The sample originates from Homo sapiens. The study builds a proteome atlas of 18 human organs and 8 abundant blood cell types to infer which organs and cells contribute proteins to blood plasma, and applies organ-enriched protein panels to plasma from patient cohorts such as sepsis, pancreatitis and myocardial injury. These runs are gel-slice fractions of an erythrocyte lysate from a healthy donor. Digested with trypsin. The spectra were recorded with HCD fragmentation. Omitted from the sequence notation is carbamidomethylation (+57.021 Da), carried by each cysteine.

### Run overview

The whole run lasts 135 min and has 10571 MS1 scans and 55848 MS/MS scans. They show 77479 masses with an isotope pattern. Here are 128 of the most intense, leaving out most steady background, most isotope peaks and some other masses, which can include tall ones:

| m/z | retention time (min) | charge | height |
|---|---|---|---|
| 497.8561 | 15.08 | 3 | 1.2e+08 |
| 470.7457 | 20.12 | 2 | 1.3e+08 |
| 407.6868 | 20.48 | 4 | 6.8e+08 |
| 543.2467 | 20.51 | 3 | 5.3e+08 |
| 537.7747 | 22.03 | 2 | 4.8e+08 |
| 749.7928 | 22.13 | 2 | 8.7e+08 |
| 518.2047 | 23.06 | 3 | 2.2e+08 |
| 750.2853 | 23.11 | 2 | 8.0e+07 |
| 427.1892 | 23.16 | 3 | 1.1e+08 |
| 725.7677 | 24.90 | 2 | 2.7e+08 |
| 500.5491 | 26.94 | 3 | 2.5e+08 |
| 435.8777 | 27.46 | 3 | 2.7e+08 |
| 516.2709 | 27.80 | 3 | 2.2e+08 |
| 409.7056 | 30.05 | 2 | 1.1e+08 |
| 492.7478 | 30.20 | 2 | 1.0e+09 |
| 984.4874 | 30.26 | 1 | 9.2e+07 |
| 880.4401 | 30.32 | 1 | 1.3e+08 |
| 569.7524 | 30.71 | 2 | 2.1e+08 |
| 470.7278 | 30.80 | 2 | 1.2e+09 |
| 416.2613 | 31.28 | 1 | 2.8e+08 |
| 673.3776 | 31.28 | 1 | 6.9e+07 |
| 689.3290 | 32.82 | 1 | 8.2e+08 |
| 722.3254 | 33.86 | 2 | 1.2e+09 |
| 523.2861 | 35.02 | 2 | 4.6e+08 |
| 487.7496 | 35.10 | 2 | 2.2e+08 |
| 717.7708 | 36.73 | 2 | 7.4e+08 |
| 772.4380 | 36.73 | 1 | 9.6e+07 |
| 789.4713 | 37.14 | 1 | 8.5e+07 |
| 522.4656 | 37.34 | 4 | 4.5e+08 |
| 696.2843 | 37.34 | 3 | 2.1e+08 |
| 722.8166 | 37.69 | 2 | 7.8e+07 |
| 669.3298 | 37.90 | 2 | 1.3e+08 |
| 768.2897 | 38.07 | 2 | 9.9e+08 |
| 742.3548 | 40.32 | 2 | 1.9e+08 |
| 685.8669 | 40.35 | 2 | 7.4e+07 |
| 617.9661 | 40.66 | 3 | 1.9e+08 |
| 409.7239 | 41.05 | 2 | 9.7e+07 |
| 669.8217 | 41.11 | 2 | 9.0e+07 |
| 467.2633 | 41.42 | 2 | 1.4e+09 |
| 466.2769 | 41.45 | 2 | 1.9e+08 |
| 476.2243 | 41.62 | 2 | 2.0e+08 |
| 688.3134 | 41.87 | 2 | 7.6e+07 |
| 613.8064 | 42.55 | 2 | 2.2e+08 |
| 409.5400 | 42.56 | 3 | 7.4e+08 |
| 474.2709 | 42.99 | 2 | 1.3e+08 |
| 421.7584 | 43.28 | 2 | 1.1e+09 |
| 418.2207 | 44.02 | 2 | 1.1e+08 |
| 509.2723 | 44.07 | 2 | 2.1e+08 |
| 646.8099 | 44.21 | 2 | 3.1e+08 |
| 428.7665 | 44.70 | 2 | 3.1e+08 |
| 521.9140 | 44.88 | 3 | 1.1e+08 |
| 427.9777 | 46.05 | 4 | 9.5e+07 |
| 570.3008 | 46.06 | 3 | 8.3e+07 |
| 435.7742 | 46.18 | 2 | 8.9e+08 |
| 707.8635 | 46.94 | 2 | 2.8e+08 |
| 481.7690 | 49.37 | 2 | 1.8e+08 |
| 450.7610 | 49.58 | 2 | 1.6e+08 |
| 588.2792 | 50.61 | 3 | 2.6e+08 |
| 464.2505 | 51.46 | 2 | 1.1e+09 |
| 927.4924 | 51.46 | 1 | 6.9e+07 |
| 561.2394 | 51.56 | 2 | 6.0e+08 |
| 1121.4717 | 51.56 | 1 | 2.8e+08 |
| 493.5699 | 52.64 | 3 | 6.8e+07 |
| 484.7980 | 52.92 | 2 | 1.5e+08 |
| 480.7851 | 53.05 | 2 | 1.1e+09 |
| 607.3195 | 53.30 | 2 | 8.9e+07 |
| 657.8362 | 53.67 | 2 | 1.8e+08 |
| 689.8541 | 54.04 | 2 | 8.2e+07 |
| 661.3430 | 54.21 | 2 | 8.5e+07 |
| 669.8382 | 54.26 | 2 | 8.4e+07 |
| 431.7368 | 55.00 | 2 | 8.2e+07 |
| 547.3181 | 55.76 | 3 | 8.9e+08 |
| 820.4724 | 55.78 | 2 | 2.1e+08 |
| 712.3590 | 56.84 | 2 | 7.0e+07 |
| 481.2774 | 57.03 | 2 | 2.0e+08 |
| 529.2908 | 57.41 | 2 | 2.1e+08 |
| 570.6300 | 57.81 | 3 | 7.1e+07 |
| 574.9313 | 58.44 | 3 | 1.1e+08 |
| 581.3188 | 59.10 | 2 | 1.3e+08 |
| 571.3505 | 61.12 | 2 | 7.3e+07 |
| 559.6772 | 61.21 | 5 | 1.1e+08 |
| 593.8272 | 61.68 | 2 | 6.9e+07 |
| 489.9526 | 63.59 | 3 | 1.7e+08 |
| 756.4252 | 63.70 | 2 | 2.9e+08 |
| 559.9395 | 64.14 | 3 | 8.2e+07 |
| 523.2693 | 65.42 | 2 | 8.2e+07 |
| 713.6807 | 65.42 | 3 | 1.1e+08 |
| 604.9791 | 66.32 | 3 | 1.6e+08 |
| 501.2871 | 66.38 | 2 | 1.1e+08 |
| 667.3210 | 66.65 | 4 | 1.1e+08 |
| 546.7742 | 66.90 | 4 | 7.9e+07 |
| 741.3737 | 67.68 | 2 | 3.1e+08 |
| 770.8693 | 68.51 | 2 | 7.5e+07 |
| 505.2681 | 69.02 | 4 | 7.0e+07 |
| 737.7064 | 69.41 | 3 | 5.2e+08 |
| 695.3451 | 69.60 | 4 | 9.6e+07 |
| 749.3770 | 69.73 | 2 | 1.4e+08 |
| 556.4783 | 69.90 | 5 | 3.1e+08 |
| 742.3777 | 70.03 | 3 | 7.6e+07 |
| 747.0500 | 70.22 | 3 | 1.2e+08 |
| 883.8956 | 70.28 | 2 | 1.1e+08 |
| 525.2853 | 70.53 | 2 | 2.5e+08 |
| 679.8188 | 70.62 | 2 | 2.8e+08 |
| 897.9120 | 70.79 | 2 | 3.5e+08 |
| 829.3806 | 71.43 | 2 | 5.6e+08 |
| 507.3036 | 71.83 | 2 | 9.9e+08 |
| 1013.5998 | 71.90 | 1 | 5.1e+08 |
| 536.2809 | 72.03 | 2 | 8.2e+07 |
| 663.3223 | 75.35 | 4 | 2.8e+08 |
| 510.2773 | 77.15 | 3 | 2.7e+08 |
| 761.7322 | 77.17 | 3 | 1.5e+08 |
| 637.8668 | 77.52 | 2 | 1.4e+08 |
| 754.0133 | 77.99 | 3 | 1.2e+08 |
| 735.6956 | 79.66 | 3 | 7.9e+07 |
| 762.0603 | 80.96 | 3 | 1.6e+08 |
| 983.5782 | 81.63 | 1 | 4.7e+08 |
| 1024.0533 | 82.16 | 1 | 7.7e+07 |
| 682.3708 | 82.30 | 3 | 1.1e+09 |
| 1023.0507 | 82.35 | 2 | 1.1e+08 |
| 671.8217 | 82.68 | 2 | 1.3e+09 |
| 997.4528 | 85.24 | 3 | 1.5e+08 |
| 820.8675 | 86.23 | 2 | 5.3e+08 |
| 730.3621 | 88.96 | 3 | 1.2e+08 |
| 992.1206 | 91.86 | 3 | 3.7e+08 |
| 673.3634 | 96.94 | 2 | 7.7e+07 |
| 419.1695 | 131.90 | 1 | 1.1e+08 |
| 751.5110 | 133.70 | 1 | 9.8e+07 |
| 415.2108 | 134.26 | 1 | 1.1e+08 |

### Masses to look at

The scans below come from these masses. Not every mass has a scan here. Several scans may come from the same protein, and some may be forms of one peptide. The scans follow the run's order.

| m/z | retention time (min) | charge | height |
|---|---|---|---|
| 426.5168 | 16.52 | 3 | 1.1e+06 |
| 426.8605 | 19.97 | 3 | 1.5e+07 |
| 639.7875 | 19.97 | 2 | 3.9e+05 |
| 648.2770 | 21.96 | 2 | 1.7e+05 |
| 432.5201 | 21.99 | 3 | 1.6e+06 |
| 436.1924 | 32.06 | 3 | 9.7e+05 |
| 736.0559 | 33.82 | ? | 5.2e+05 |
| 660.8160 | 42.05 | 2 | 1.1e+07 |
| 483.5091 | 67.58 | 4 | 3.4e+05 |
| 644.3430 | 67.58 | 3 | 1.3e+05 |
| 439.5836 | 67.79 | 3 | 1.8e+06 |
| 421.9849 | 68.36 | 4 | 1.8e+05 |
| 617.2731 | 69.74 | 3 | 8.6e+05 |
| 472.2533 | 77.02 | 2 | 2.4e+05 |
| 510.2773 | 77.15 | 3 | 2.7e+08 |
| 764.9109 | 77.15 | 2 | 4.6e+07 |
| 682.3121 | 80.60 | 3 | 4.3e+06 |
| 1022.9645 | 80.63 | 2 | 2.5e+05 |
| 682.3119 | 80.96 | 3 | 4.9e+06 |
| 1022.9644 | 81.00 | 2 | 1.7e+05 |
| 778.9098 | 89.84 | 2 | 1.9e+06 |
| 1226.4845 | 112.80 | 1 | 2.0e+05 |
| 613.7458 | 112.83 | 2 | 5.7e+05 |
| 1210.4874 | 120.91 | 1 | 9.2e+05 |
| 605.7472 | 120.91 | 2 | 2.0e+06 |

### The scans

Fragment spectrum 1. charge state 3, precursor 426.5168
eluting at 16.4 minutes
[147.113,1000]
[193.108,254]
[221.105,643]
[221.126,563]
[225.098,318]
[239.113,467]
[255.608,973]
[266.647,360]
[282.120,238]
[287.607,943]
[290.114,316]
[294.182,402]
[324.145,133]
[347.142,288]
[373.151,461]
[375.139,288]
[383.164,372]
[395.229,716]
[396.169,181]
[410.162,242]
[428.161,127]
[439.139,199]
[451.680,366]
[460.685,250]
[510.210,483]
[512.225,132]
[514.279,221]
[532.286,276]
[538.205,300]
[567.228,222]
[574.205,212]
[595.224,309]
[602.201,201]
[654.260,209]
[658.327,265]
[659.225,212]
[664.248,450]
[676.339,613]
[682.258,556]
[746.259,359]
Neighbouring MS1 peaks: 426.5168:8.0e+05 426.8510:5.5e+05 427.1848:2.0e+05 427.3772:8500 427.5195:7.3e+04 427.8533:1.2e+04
Interpreted peaks: 147.113 = y1 +K, 294.182 = y2 +F, 395.229 = y3 +T, 532.286 = y4 +H, 266.647 = y4^2, 676.339 = y6 +GS, 439.139 = b4, 602.201 = b5 +Y, 659.225 = b6 +G, 746.259 = b7 +S, 514.279 = y4-H2O, 658.327 = y6-H2O, 221.105 = b2-CH4SO, 375.139 = b4-CH4SO, 538.205 = b5-CH4SO, 595.224 = b6-CH4SO, 682.258 = b7-CH4SO, 574.205 = a5, 282.120 = int. GSH, 383.164 = int. GSHT
Suggested sequence: HM[Oxidation]N[Ammonia-loss]GYGSHTFK
Chance of being right: 0.70
Other possibilities: none close

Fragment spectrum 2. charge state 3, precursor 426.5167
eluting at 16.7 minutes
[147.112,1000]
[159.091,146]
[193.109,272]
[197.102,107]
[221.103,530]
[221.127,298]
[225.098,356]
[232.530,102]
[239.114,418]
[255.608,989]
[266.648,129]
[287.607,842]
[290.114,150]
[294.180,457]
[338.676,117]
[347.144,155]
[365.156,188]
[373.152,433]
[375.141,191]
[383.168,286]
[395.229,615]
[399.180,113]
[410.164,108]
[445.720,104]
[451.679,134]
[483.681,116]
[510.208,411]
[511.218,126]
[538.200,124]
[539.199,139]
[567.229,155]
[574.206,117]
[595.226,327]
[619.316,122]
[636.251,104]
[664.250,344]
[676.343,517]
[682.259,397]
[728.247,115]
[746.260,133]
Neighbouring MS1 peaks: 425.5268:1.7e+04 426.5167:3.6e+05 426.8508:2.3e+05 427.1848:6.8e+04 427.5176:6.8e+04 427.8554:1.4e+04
Interpreted peaks: 147.112 = y1 +K, 294.180 = y2 +F, 395.229 = y3 +T, 266.648 = y4^2 +H, 619.316 = y5 +S, 676.343 = y6 +G, 338.676 = y6^2, 746.260 = b7, 221.103 = b2-CH4SO, 375.141 = b4-CH4SO, 595.226 = b6-CH4SO, 682.259 = b7-CH4SO, 728.247 = b7-H2O, 483.681 = b9-H2O^2, 383.168 = int. GSHT
Suggested sequence: HM[Oxidation]N[Ammonia-loss]GYGSHTFK
Chance of being right: 0.70
Other possibilities: none close

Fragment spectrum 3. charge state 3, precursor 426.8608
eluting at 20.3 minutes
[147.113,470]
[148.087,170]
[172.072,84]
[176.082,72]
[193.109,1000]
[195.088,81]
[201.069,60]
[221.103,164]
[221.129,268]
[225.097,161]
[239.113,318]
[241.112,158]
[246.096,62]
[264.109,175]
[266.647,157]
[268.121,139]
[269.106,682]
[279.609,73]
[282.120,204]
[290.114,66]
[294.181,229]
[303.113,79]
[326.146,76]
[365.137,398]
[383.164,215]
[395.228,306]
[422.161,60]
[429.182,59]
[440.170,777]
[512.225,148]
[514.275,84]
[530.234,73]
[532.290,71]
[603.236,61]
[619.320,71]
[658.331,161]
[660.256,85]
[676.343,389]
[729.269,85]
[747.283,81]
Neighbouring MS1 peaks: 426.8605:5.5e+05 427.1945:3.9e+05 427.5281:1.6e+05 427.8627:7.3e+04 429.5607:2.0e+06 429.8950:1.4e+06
Interpreted peaks: 147.113 = y1 +K, 294.181 = y2 +F, 395.228 = y3 +T, 532.290 = y4 +H, 266.647 = y4^2, 619.320 = y5 +S, 676.343 = y6 +G, 269.106 = b2 +HM, 440.170 = b4 +NG, 603.236 = b5 +Y, 660.256 = b6 +G, 747.283 = b7 +S, 514.275 = y4-H2O, 658.331 = y6-H2O, 365.137 = b3-H2O, 422.161 = b4-H2O, 729.269 = b7-H2O, 241.112 = a2, 172.072 = int. NG, 221.103 = int. HT-H2O, 225.097 = int. SH, 239.113 = int. HT, 264.109 = int. GSH-H2O, 282.120 = int. GSH, 303.113 = int. MNG, 326.146 = int. SHT
Suggested sequence: HMNGYGSHTFK
Chance of being right: 0.99
Other possibilities: none close

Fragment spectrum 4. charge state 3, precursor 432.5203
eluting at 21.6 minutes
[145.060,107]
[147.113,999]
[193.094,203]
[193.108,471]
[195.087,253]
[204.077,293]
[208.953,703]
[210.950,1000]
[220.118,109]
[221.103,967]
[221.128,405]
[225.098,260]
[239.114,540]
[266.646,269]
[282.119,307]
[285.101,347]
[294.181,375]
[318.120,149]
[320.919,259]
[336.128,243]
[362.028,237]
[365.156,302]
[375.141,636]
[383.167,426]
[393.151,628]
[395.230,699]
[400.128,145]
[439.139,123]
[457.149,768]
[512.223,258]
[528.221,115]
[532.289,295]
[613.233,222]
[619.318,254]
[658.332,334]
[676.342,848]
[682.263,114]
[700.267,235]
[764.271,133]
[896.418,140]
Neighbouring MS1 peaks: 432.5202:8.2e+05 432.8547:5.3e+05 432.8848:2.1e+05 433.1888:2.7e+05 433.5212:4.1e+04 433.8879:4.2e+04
Against scan 3, the neutral mass is about 16.98 Da heavier. The peaks in common include that scan's y1, y2, y3, y4, y4^2, y5 and y6. Shifted by that mass: scan 3's b4 to 457.149, b7 to 764.271.
Interpreted peaks: 147.113 = y1 +K, 294.181 = y2 +F, 395.230 = y3 +T, 532.289 = y4 +H, 266.646 = y4^2, 619.318 = y5 +S, 676.342 = y6 +G, 896.418 = y8 +GY, 285.101 = b2 +HM[Oxidation], 400.128 = b3 +N[Deamidated], 457.149 = b4 +G, 764.271 = b7 +YGS, 658.332 = y6-H2O, 221.103 = b2-CH4SO, 336.128 = b3-CH4SO, 393.151 = b4-CH4SO, 439.139 = b4-H2O, 613.233 = b6-CH4SO, 700.267 = b7-CH4SO, 282.119 = int. GSH, 383.167 = int. GSHT
Suggested sequence: HM[Oxidation]N[Deamidated]GYGSHTFK
Chance of being right: 0.99
Other possibilities: none close

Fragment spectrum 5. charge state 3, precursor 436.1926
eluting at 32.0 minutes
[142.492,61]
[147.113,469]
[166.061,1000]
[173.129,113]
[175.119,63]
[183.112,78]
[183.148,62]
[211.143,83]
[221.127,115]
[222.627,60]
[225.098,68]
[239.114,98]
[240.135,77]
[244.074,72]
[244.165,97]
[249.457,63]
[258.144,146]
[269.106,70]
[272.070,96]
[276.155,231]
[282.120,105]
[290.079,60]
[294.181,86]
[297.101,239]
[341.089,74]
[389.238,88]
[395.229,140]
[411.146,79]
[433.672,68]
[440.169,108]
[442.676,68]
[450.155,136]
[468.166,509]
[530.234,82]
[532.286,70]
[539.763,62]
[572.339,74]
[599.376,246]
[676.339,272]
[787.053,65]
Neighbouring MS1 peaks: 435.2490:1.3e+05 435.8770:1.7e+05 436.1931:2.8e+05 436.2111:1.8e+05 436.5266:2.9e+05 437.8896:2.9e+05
Compared with scan 3, this peptide measures about 28.00 Da heavier. The peaks in common include scan 3's y1, y2, y3, y4 and y6. Shifted by that mass: scan 3's b2 to 297.101, b4 to 468.166.
Interpreted peaks: 147.113 = y1 +K, 294.181 = y2 +F, 395.229 = y3 +T, 532.286 = y4 +H, 676.339 = y6 +GS, 166.061 = b1 +[Formyl]-H, 297.101 = b2 +M, 411.146 = b3 +N, 468.166 = b4 +G, 450.155 = b4-H2O, 269.106 = a2, 440.169 = a4, 225.098 = int. SH, 239.114 = int. HT, 282.120 = int. GSH
Suggested sequence: [Formyl]-HMNGYGSHTFK
Chance of being right: 0.90
Other possibilities: none close

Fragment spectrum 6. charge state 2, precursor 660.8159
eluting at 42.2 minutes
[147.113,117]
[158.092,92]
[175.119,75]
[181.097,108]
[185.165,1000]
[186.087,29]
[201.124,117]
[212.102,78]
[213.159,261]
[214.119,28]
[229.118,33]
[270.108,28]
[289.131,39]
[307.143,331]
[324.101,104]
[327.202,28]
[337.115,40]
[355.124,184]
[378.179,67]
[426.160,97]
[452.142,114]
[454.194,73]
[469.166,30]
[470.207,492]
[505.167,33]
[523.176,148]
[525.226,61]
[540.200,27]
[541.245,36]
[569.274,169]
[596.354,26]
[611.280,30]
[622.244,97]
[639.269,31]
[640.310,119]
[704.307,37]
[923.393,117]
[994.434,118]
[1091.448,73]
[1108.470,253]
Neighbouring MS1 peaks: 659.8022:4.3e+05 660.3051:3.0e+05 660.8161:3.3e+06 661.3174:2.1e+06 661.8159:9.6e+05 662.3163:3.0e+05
Interpreted peaks: 147.113 = y1 +K, 307.143 = y2 +C, 470.207 = y3 +Y, 569.274 = y4 +V, 640.310 = y5 +A, 923.393 = y8 +N[Ammonia-loss]GE, 994.434 = y9 +A, 1108.470 = y10 +N, 213.159 = b2 +LV, 327.202 = b3 +N, 289.131 = y2-H2O, 1091.448 = y10-NH3, 185.165 = a2, 158.092 = int. NA-CO, 186.087 = int. NA, 214.119 = int. VN, 324.101 = int. YC, 355.124 = int. AN[Ammonia-loss]GE
Suggested sequence: LVNAN[Ammonia-loss]GEAVYCK
Chance of being right: 0.70
Other possibilities: none close

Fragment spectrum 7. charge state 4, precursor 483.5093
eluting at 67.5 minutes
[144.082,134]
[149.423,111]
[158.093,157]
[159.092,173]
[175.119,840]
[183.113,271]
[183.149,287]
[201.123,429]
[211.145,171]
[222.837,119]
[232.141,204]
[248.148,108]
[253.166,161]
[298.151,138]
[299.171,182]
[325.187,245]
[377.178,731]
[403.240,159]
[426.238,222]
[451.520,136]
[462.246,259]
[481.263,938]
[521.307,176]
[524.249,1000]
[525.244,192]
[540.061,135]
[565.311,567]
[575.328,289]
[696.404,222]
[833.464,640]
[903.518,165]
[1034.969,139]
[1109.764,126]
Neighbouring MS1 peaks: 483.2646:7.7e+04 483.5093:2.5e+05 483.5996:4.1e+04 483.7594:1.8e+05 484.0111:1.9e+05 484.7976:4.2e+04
Interpreted peaks: 175.119 = y1 +R, 377.178 = y3 +SD, 524.249 = y4 +F, 696.404 = b6, 833.464 = b7 +H, 481.263 = b8^2 +Q, 158.093 = y1-NH3, 253.166 = b2-NH3, 565.311 = b5-H2O, 183.113 = int. SL-H2O, 201.123 = int. SL
Suggested sequence: LRPESLHQVSFLFSDR
Chance of being right: 0.90
Other possibilities: none close

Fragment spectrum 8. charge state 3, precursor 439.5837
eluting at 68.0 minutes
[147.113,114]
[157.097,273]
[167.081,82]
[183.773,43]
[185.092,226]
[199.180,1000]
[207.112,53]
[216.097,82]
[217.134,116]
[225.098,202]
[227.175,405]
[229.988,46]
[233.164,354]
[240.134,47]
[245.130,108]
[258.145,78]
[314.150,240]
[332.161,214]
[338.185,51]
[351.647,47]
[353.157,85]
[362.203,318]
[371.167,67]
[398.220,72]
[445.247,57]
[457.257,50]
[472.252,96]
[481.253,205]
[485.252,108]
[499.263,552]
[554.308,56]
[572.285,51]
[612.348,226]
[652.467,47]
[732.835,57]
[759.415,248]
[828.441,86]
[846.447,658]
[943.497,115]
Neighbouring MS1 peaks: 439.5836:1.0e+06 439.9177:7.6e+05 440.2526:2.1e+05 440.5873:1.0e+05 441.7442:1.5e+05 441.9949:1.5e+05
Interpreted peaks: 147.113 = y1 +K, 362.203 = y3 +SQ, 499.263 = y4 +H, 612.348 = y5 +I, 759.415 = y6 +F, 846.447 = y7 +S, 943.497 = y8 +P, 472.252 = y8^2, 227.175 = b2 +LL, 258.145 = y2-NH3, 481.253 = y4-H2O, 828.441 = y7-H2O, 199.180 = a2, 157.097 = int. PS-CO, 167.081 = int. PS-H2O, 185.092 = int. PS, 216.097 = int. SQ, 217.134 = int. FP-CO, 225.098 = int. HS, 245.130 = int. FP, 314.150 = int. FPS-H2O, 332.161 = int. FPS, 353.157 = int. HSQ, 398.220 = int. FIH, 445.247 = int. LFPS, 485.252 = int. SFIH
Suggested sequence: LLFPSFIHSQK
Chance of being right: 0.50
Other possibilities: ILFPSFIHSQK (prob. 0.50)

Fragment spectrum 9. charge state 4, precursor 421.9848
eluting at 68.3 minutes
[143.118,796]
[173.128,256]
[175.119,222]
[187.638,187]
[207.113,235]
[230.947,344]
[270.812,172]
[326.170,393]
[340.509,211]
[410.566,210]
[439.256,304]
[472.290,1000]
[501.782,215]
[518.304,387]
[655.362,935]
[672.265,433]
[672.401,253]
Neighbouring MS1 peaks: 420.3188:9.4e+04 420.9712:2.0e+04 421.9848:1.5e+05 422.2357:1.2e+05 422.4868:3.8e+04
Interpreted peaks: 175.119 = y1 +R, 518.304 = y4 +SQK, 655.362 = y5 +H, 501.782 = y8^2 +SFI, 326.170 = b3 +DPI, 439.256 = b4 +L
Suggested sequence: DPILFPSFIHSQKR
Chance of being right: 0.90
Other possibilities: none close

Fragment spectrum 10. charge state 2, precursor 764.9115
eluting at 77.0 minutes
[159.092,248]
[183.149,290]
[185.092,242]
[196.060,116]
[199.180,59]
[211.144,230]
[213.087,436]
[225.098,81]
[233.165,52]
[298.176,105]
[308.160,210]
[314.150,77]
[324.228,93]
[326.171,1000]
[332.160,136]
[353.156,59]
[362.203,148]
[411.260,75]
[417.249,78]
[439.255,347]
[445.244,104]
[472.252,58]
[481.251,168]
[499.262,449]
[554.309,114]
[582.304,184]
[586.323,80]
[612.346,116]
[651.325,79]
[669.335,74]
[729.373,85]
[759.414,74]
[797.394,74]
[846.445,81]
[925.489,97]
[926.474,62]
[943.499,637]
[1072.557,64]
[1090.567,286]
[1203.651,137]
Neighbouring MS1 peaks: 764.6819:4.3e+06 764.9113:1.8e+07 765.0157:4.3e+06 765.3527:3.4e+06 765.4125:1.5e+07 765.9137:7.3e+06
Compared with scan 9, this peptide measures about 156.10 Da lighter. Shared peaks include scan 9's b3 and b4. Moved by the same mass: scan 9's y4 to 362.203 (y3 here), y5 to 499.262 (y4 here).
Interpreted peaks: 362.203 = y3 +SQK, 499.262 = y4 +H, 612.346 = y5 +I, 759.414 = y6 +F, 846.445 = y7 +S, 943.499 = y8 +P, 472.252 = y8^2, 1090.567 = y9 +F, 1203.651 = y10 +L, 213.087 = b2 +DP, 326.171 = b3 +I, 439.255 = b4 +L, 586.323 = b5 +F, 481.251 = y4-H2O, 925.489 = y8-H2O, 926.474 = y8-NH3, 1072.557 = y9-H2O, 308.160 = b3-H2O, 185.092 = a2, 298.176 = a3, 411.260 = a4, 183.149 = int. PI-CO, 211.144 = int. PI, 225.098 = int. HS, 314.150 = int. FPS-H2O, 324.228 = int. PIL, 332.160 = int. FPS, 353.156 = int. HSQ, 445.244 = int. LFPS, 582.304 = int. PSFIH, 669.335 = int. PSFIHS
Suggested sequence: DPILFPSFIHSQK
Chance of being right: 0.99
Other possibilities: none close

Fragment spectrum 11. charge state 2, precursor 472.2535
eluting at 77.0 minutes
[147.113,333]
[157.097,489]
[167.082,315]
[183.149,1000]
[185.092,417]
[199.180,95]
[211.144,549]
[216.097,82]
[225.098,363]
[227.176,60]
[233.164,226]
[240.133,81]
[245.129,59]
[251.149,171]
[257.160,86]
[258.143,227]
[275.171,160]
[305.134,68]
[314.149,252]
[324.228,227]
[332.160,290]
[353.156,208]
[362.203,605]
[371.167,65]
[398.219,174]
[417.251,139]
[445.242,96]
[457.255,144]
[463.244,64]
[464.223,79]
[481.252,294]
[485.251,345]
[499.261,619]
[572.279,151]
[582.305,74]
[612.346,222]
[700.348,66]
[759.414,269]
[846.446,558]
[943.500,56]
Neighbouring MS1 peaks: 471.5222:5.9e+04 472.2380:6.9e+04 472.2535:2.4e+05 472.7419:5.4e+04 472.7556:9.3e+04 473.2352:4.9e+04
Against scan 10, this peptide measures about 585.32 Da lighter. The peaks in common include that scan's y3, y4, y5, y6 and y7.
Interpreted peaks: 147.113 = y1 +K, 275.171 = y2 +Q, 362.203 = y3 +S, 499.261 = y4 +H, 612.346 = y5 +I, 759.414 = y6 +F, 846.446 = y7 +S, 185.092 = b2 +PS, 332.160 = b3 +F, 445.242 = b4 +I, 582.305 = b5 +H, 257.160 = y2-H2O, 258.143 = y2-NH3, 481.252 = y4-H2O, 167.082 = b2-H2O, 314.149 = b3-H2O, 157.097 = a2, 417.251 = a4, 463.244 = parent-H2O^2, 943.500 = parent, 216.097 = int. SQ, 225.098 = int. HS, 251.149 = int. IH, 353.156 = int. HSQ, 398.219 = int. FIH, 485.251 = int. SFIH
Suggested sequence: PSFIHSQK
Chance of being right: 0.99
Other possibilities: none close

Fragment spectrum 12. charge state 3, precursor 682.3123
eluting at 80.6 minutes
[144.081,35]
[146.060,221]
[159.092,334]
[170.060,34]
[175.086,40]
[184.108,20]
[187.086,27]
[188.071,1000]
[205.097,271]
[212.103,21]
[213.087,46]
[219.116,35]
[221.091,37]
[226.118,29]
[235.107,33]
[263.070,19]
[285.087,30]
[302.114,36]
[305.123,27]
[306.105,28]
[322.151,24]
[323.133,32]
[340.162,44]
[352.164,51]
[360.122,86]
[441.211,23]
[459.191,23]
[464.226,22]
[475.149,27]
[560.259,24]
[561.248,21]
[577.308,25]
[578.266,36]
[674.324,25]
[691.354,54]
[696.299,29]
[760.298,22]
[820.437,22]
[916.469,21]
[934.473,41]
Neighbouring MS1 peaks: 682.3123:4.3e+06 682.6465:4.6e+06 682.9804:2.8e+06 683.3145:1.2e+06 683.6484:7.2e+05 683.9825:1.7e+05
Interpreted peaks: 205.097 = y1 +W, 352.164 = y2 +F, 212.103 = b2 +NP, 340.162 = b3 +Q, 441.211 = b4 +T, 578.266 = b5 +H, 691.354 = b6 +L, 934.473 = b8 +KD, 187.086 = y1-H2O, 322.151 = b3-H2O, 323.133 = b3-NH3, 560.259 = b5-H2O, 561.248 = b5-NH3, 674.324 = b6-NH3, 916.469 = b8-H2O, 184.108 = a2, 360.122 = int. PDM[Oxidation], 459.191 = int. PDM[Oxidation]V, 464.226 = int. PQTH, 475.149 = int. DPDM[Oxidation], 577.308 = int. PQTHL, 760.298 = int. PDM[Oxidation]VWD, 159.092 = W immonium
Suggested sequence: NPQTHLKDPDM[Oxidation]VWDFW
Chance of being right: 0.98
Other possibilities: none close

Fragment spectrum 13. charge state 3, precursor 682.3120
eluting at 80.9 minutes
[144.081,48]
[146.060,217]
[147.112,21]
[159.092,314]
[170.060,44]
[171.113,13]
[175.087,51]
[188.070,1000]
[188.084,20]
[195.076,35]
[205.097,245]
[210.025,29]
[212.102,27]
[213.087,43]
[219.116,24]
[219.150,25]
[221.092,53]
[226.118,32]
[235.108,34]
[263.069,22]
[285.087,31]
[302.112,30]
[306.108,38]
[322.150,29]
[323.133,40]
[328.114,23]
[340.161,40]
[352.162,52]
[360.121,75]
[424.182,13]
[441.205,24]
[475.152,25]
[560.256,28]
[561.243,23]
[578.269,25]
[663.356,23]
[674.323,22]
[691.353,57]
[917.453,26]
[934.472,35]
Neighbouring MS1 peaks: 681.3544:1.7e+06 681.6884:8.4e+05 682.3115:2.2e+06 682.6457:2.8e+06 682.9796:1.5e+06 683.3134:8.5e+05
Same precursor as scan 12 and at about the same time. Shared peaks include that scan's b2, b3, b4, b5, b6, b8, y1 and y2.
Interpreted peaks: 205.097 = y1 +W, 352.162 = y2 +F, 212.102 = b2 +NP, 340.161 = b3 +Q, 441.205 = b4 +T, 578.269 = b5 +H, 691.353 = b6 +L, 934.472 = b8 +KD, 195.076 = b2-NH3, 322.150 = b3-H2O, 323.133 = b3-NH3, 424.182 = b4-NH3, 560.256 = b5-H2O, 561.243 = b5-NH3, 674.323 = b6-NH3, 917.453 = b8-NH3, 663.356 = a6, 328.114 = int. DPD, 360.121 = int. PDM[Oxidation], 475.152 = int. DPDM[Oxidation], 159.092 = W immonium
Suggested sequence: NPQTHLKDPDM[Oxidation]VWDFW
Chance of being right: 0.98
Other possibilities: none close

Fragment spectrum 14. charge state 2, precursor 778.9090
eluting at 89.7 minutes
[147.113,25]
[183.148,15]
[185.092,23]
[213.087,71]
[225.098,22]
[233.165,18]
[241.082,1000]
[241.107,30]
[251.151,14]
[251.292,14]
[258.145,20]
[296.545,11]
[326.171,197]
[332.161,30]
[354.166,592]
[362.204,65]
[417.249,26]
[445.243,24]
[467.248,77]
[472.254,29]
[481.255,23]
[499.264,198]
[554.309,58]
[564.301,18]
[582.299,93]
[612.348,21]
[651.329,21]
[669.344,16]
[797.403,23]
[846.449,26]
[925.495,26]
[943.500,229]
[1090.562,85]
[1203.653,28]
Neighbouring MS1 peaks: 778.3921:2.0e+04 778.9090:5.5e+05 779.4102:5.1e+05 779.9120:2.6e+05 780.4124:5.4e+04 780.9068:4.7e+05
Relative to scan 10, the neutral mass is about 27.99 Da heavier. The peaks in common include scan 10's y3, y4, y5, y7, y8, y8^2, y9 and y10. Moved by the same mass: that scan's b2 to 241.082, b3 to 354.166, b4 to 467.248.
Interpreted peaks: 147.113 = y1 +K, 362.204 = y3 +SQ, 499.264 = y4 +H, 612.348 = y5 +I, 846.449 = y7 +SF, 943.500 = y8 +P, 472.254 = y8^2, 1090.562 = y9 +F, 1203.653 = y10 +L, 241.082 = b2 +[Formyl]-DP, 354.166 = b3 +I, 467.248 = b4 +L, 258.145 = y2-NH3, 481.255 = y4-H2O, 925.495 = y8-H2O, 213.087 = a2, 326.171 = a3, 185.092 = int. PS, 225.098 = int. HS, 251.151 = int. IH, 332.161 = int. FPS, 445.243 = int. LFPS
Suggested sequence: [Formyl]-DPILFPSFIHSQK
Chance of being right: 0.85
Other possibilities: none close

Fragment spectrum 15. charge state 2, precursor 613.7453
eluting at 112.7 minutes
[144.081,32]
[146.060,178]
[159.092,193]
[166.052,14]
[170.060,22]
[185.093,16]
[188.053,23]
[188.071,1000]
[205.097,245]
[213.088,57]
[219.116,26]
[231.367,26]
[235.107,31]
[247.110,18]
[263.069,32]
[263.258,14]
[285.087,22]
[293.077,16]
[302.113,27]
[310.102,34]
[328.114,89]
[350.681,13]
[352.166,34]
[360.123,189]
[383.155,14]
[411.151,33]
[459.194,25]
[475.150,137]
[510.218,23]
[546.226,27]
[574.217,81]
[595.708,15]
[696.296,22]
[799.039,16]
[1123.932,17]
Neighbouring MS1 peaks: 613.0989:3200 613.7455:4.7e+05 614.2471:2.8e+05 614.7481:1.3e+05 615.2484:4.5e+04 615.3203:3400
Interpreted peaks: 205.097 = y1 +W, 352.166 = y2 +F, 213.088 = b2 +DP, 328.114 = b3 +D, 475.150 = b4 +M[Oxidation], 574.217 = b5 +V, 310.102 = b3-H2O, 411.151 = b4-CH4SO, 510.218 = b5-CH4SO, 696.296 = b6-CH4SO, 185.093 = a2, 546.226 = a5, 360.123 = int. PDM[Oxidation], 459.194 = int. PDM[Oxidation]V, 159.092 = W immonium
Suggested sequence: DPDM[Oxidation]VWDFW
Chance of being right: 0.99
Other possibilities: none close

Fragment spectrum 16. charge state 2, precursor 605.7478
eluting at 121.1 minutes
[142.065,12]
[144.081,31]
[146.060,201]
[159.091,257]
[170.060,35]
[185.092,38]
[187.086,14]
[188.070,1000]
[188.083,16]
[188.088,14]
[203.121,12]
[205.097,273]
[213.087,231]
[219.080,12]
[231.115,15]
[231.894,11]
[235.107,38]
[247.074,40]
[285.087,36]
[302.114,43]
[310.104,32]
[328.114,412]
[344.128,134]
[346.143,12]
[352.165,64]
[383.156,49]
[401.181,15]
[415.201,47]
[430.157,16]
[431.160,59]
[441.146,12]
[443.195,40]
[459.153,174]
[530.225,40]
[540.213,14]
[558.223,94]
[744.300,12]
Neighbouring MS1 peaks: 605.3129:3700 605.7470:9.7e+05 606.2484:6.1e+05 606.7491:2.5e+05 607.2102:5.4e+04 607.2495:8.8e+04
Relative to scan 15, this peptide measures about 16.00 Da lighter. The peaks in common include scan 15's b2, b3, y1 and y2. Moved by the same mass: that scan's b4 to 459.153, b5 to 558.223.
Interpreted peaks: 205.097 = y1 +W, 352.165 = y2 +F, 213.087 = b2 +DP, 328.114 = b3 +D, 459.153 = b4 +M, 558.223 = b5 +V, 744.300 = b6 +W, 187.086 = y1-H2O, 310.104 = b3-H2O, 441.146 = b4-H2O, 540.213 = b5-H2O, 185.092 = a2, 431.160 = a4, 530.225 = a5, 203.121 = int. MV-CO, 219.080 = int. DM-CO, 231.115 = int. MV, 247.074 = int. DM, 302.114 = int. WD, 344.128 = int. PDM, 346.143 = int. DMV, 401.181 = int. VWD, 443.195 = int. PDMV, 159.091 = W immonium
Suggested sequence: DPDMVWDFW
Chance of being right: 0.99
Other possibilities: none close

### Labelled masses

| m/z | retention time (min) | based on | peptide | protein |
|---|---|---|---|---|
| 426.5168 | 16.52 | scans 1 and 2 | HM[Oxidation]N[Ammonia-loss]GYGSHTFK (uncertain) | CAT, if the peptide is right |
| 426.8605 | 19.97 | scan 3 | HMNGYGSHTFK | CAT |
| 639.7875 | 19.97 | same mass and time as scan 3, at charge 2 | HMNGYGSHTFK | CAT |
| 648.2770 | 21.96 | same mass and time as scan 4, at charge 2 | HM[Oxidation]N[Deamidated]GYGSHTFK | CAT |
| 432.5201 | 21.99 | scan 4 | HM[Oxidation]N[Deamidated]GYGSHTFK | CAT |
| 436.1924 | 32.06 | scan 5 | [Formyl]-HMNGYGSHTFK | CAT |
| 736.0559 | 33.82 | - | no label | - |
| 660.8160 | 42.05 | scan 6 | LVNAN[Ammonia-loss]GEAVYCK (uncertain) | CAT, if the peptide is right |
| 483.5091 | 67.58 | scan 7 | LRPESLHQVSFLFSDR | CAT |
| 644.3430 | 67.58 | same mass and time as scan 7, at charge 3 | LRPESLHQVSFLFSDR | CAT |
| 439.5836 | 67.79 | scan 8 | LLFPSFIHSQK (I or L uncertain) | CAT |
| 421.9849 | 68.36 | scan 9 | DPILFPSFIHSQKR | CAT |
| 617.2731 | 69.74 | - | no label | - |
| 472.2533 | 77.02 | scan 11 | PSFIHSQK | CAT |
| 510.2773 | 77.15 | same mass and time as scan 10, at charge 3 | DPILFPSFIHSQK | CAT |
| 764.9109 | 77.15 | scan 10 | DPILFPSFIHSQK | CAT |
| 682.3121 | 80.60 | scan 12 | NPQTHLKDPDM[Oxidation]VWDFW | CAT |
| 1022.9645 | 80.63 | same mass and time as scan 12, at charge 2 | NPQTHLKDPDM[Oxidation]VWDFW | CAT |
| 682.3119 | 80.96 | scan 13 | NPQTHLKDPDM[Oxidation]VWDFW | CAT |
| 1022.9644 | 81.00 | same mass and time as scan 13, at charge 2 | NPQTHLKDPDM[Oxidation]VWDFW | CAT |
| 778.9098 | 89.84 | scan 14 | [Formyl]-DPILFPSFIHSQK | CAT |
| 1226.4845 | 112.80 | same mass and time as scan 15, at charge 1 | DPDM[Oxidation]VWDFW | CAT |
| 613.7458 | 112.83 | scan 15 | DPDM[Oxidation]VWDFW | CAT |
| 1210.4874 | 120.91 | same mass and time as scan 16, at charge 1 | DPDMVWDFW | CAT |
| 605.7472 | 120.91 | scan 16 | DPDMVWDFW | CAT |

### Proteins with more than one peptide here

- Scans 3, 4, 5, 7, 8, 9, 10, 11, 12, 13, 14, 15 and 16: 8 peptides of Catalase (CAT, P04040). These scans cover residues 157-186, 188-203 and 211-221 of its 527 residues. Scans 1, 2 and 6 may belong here too.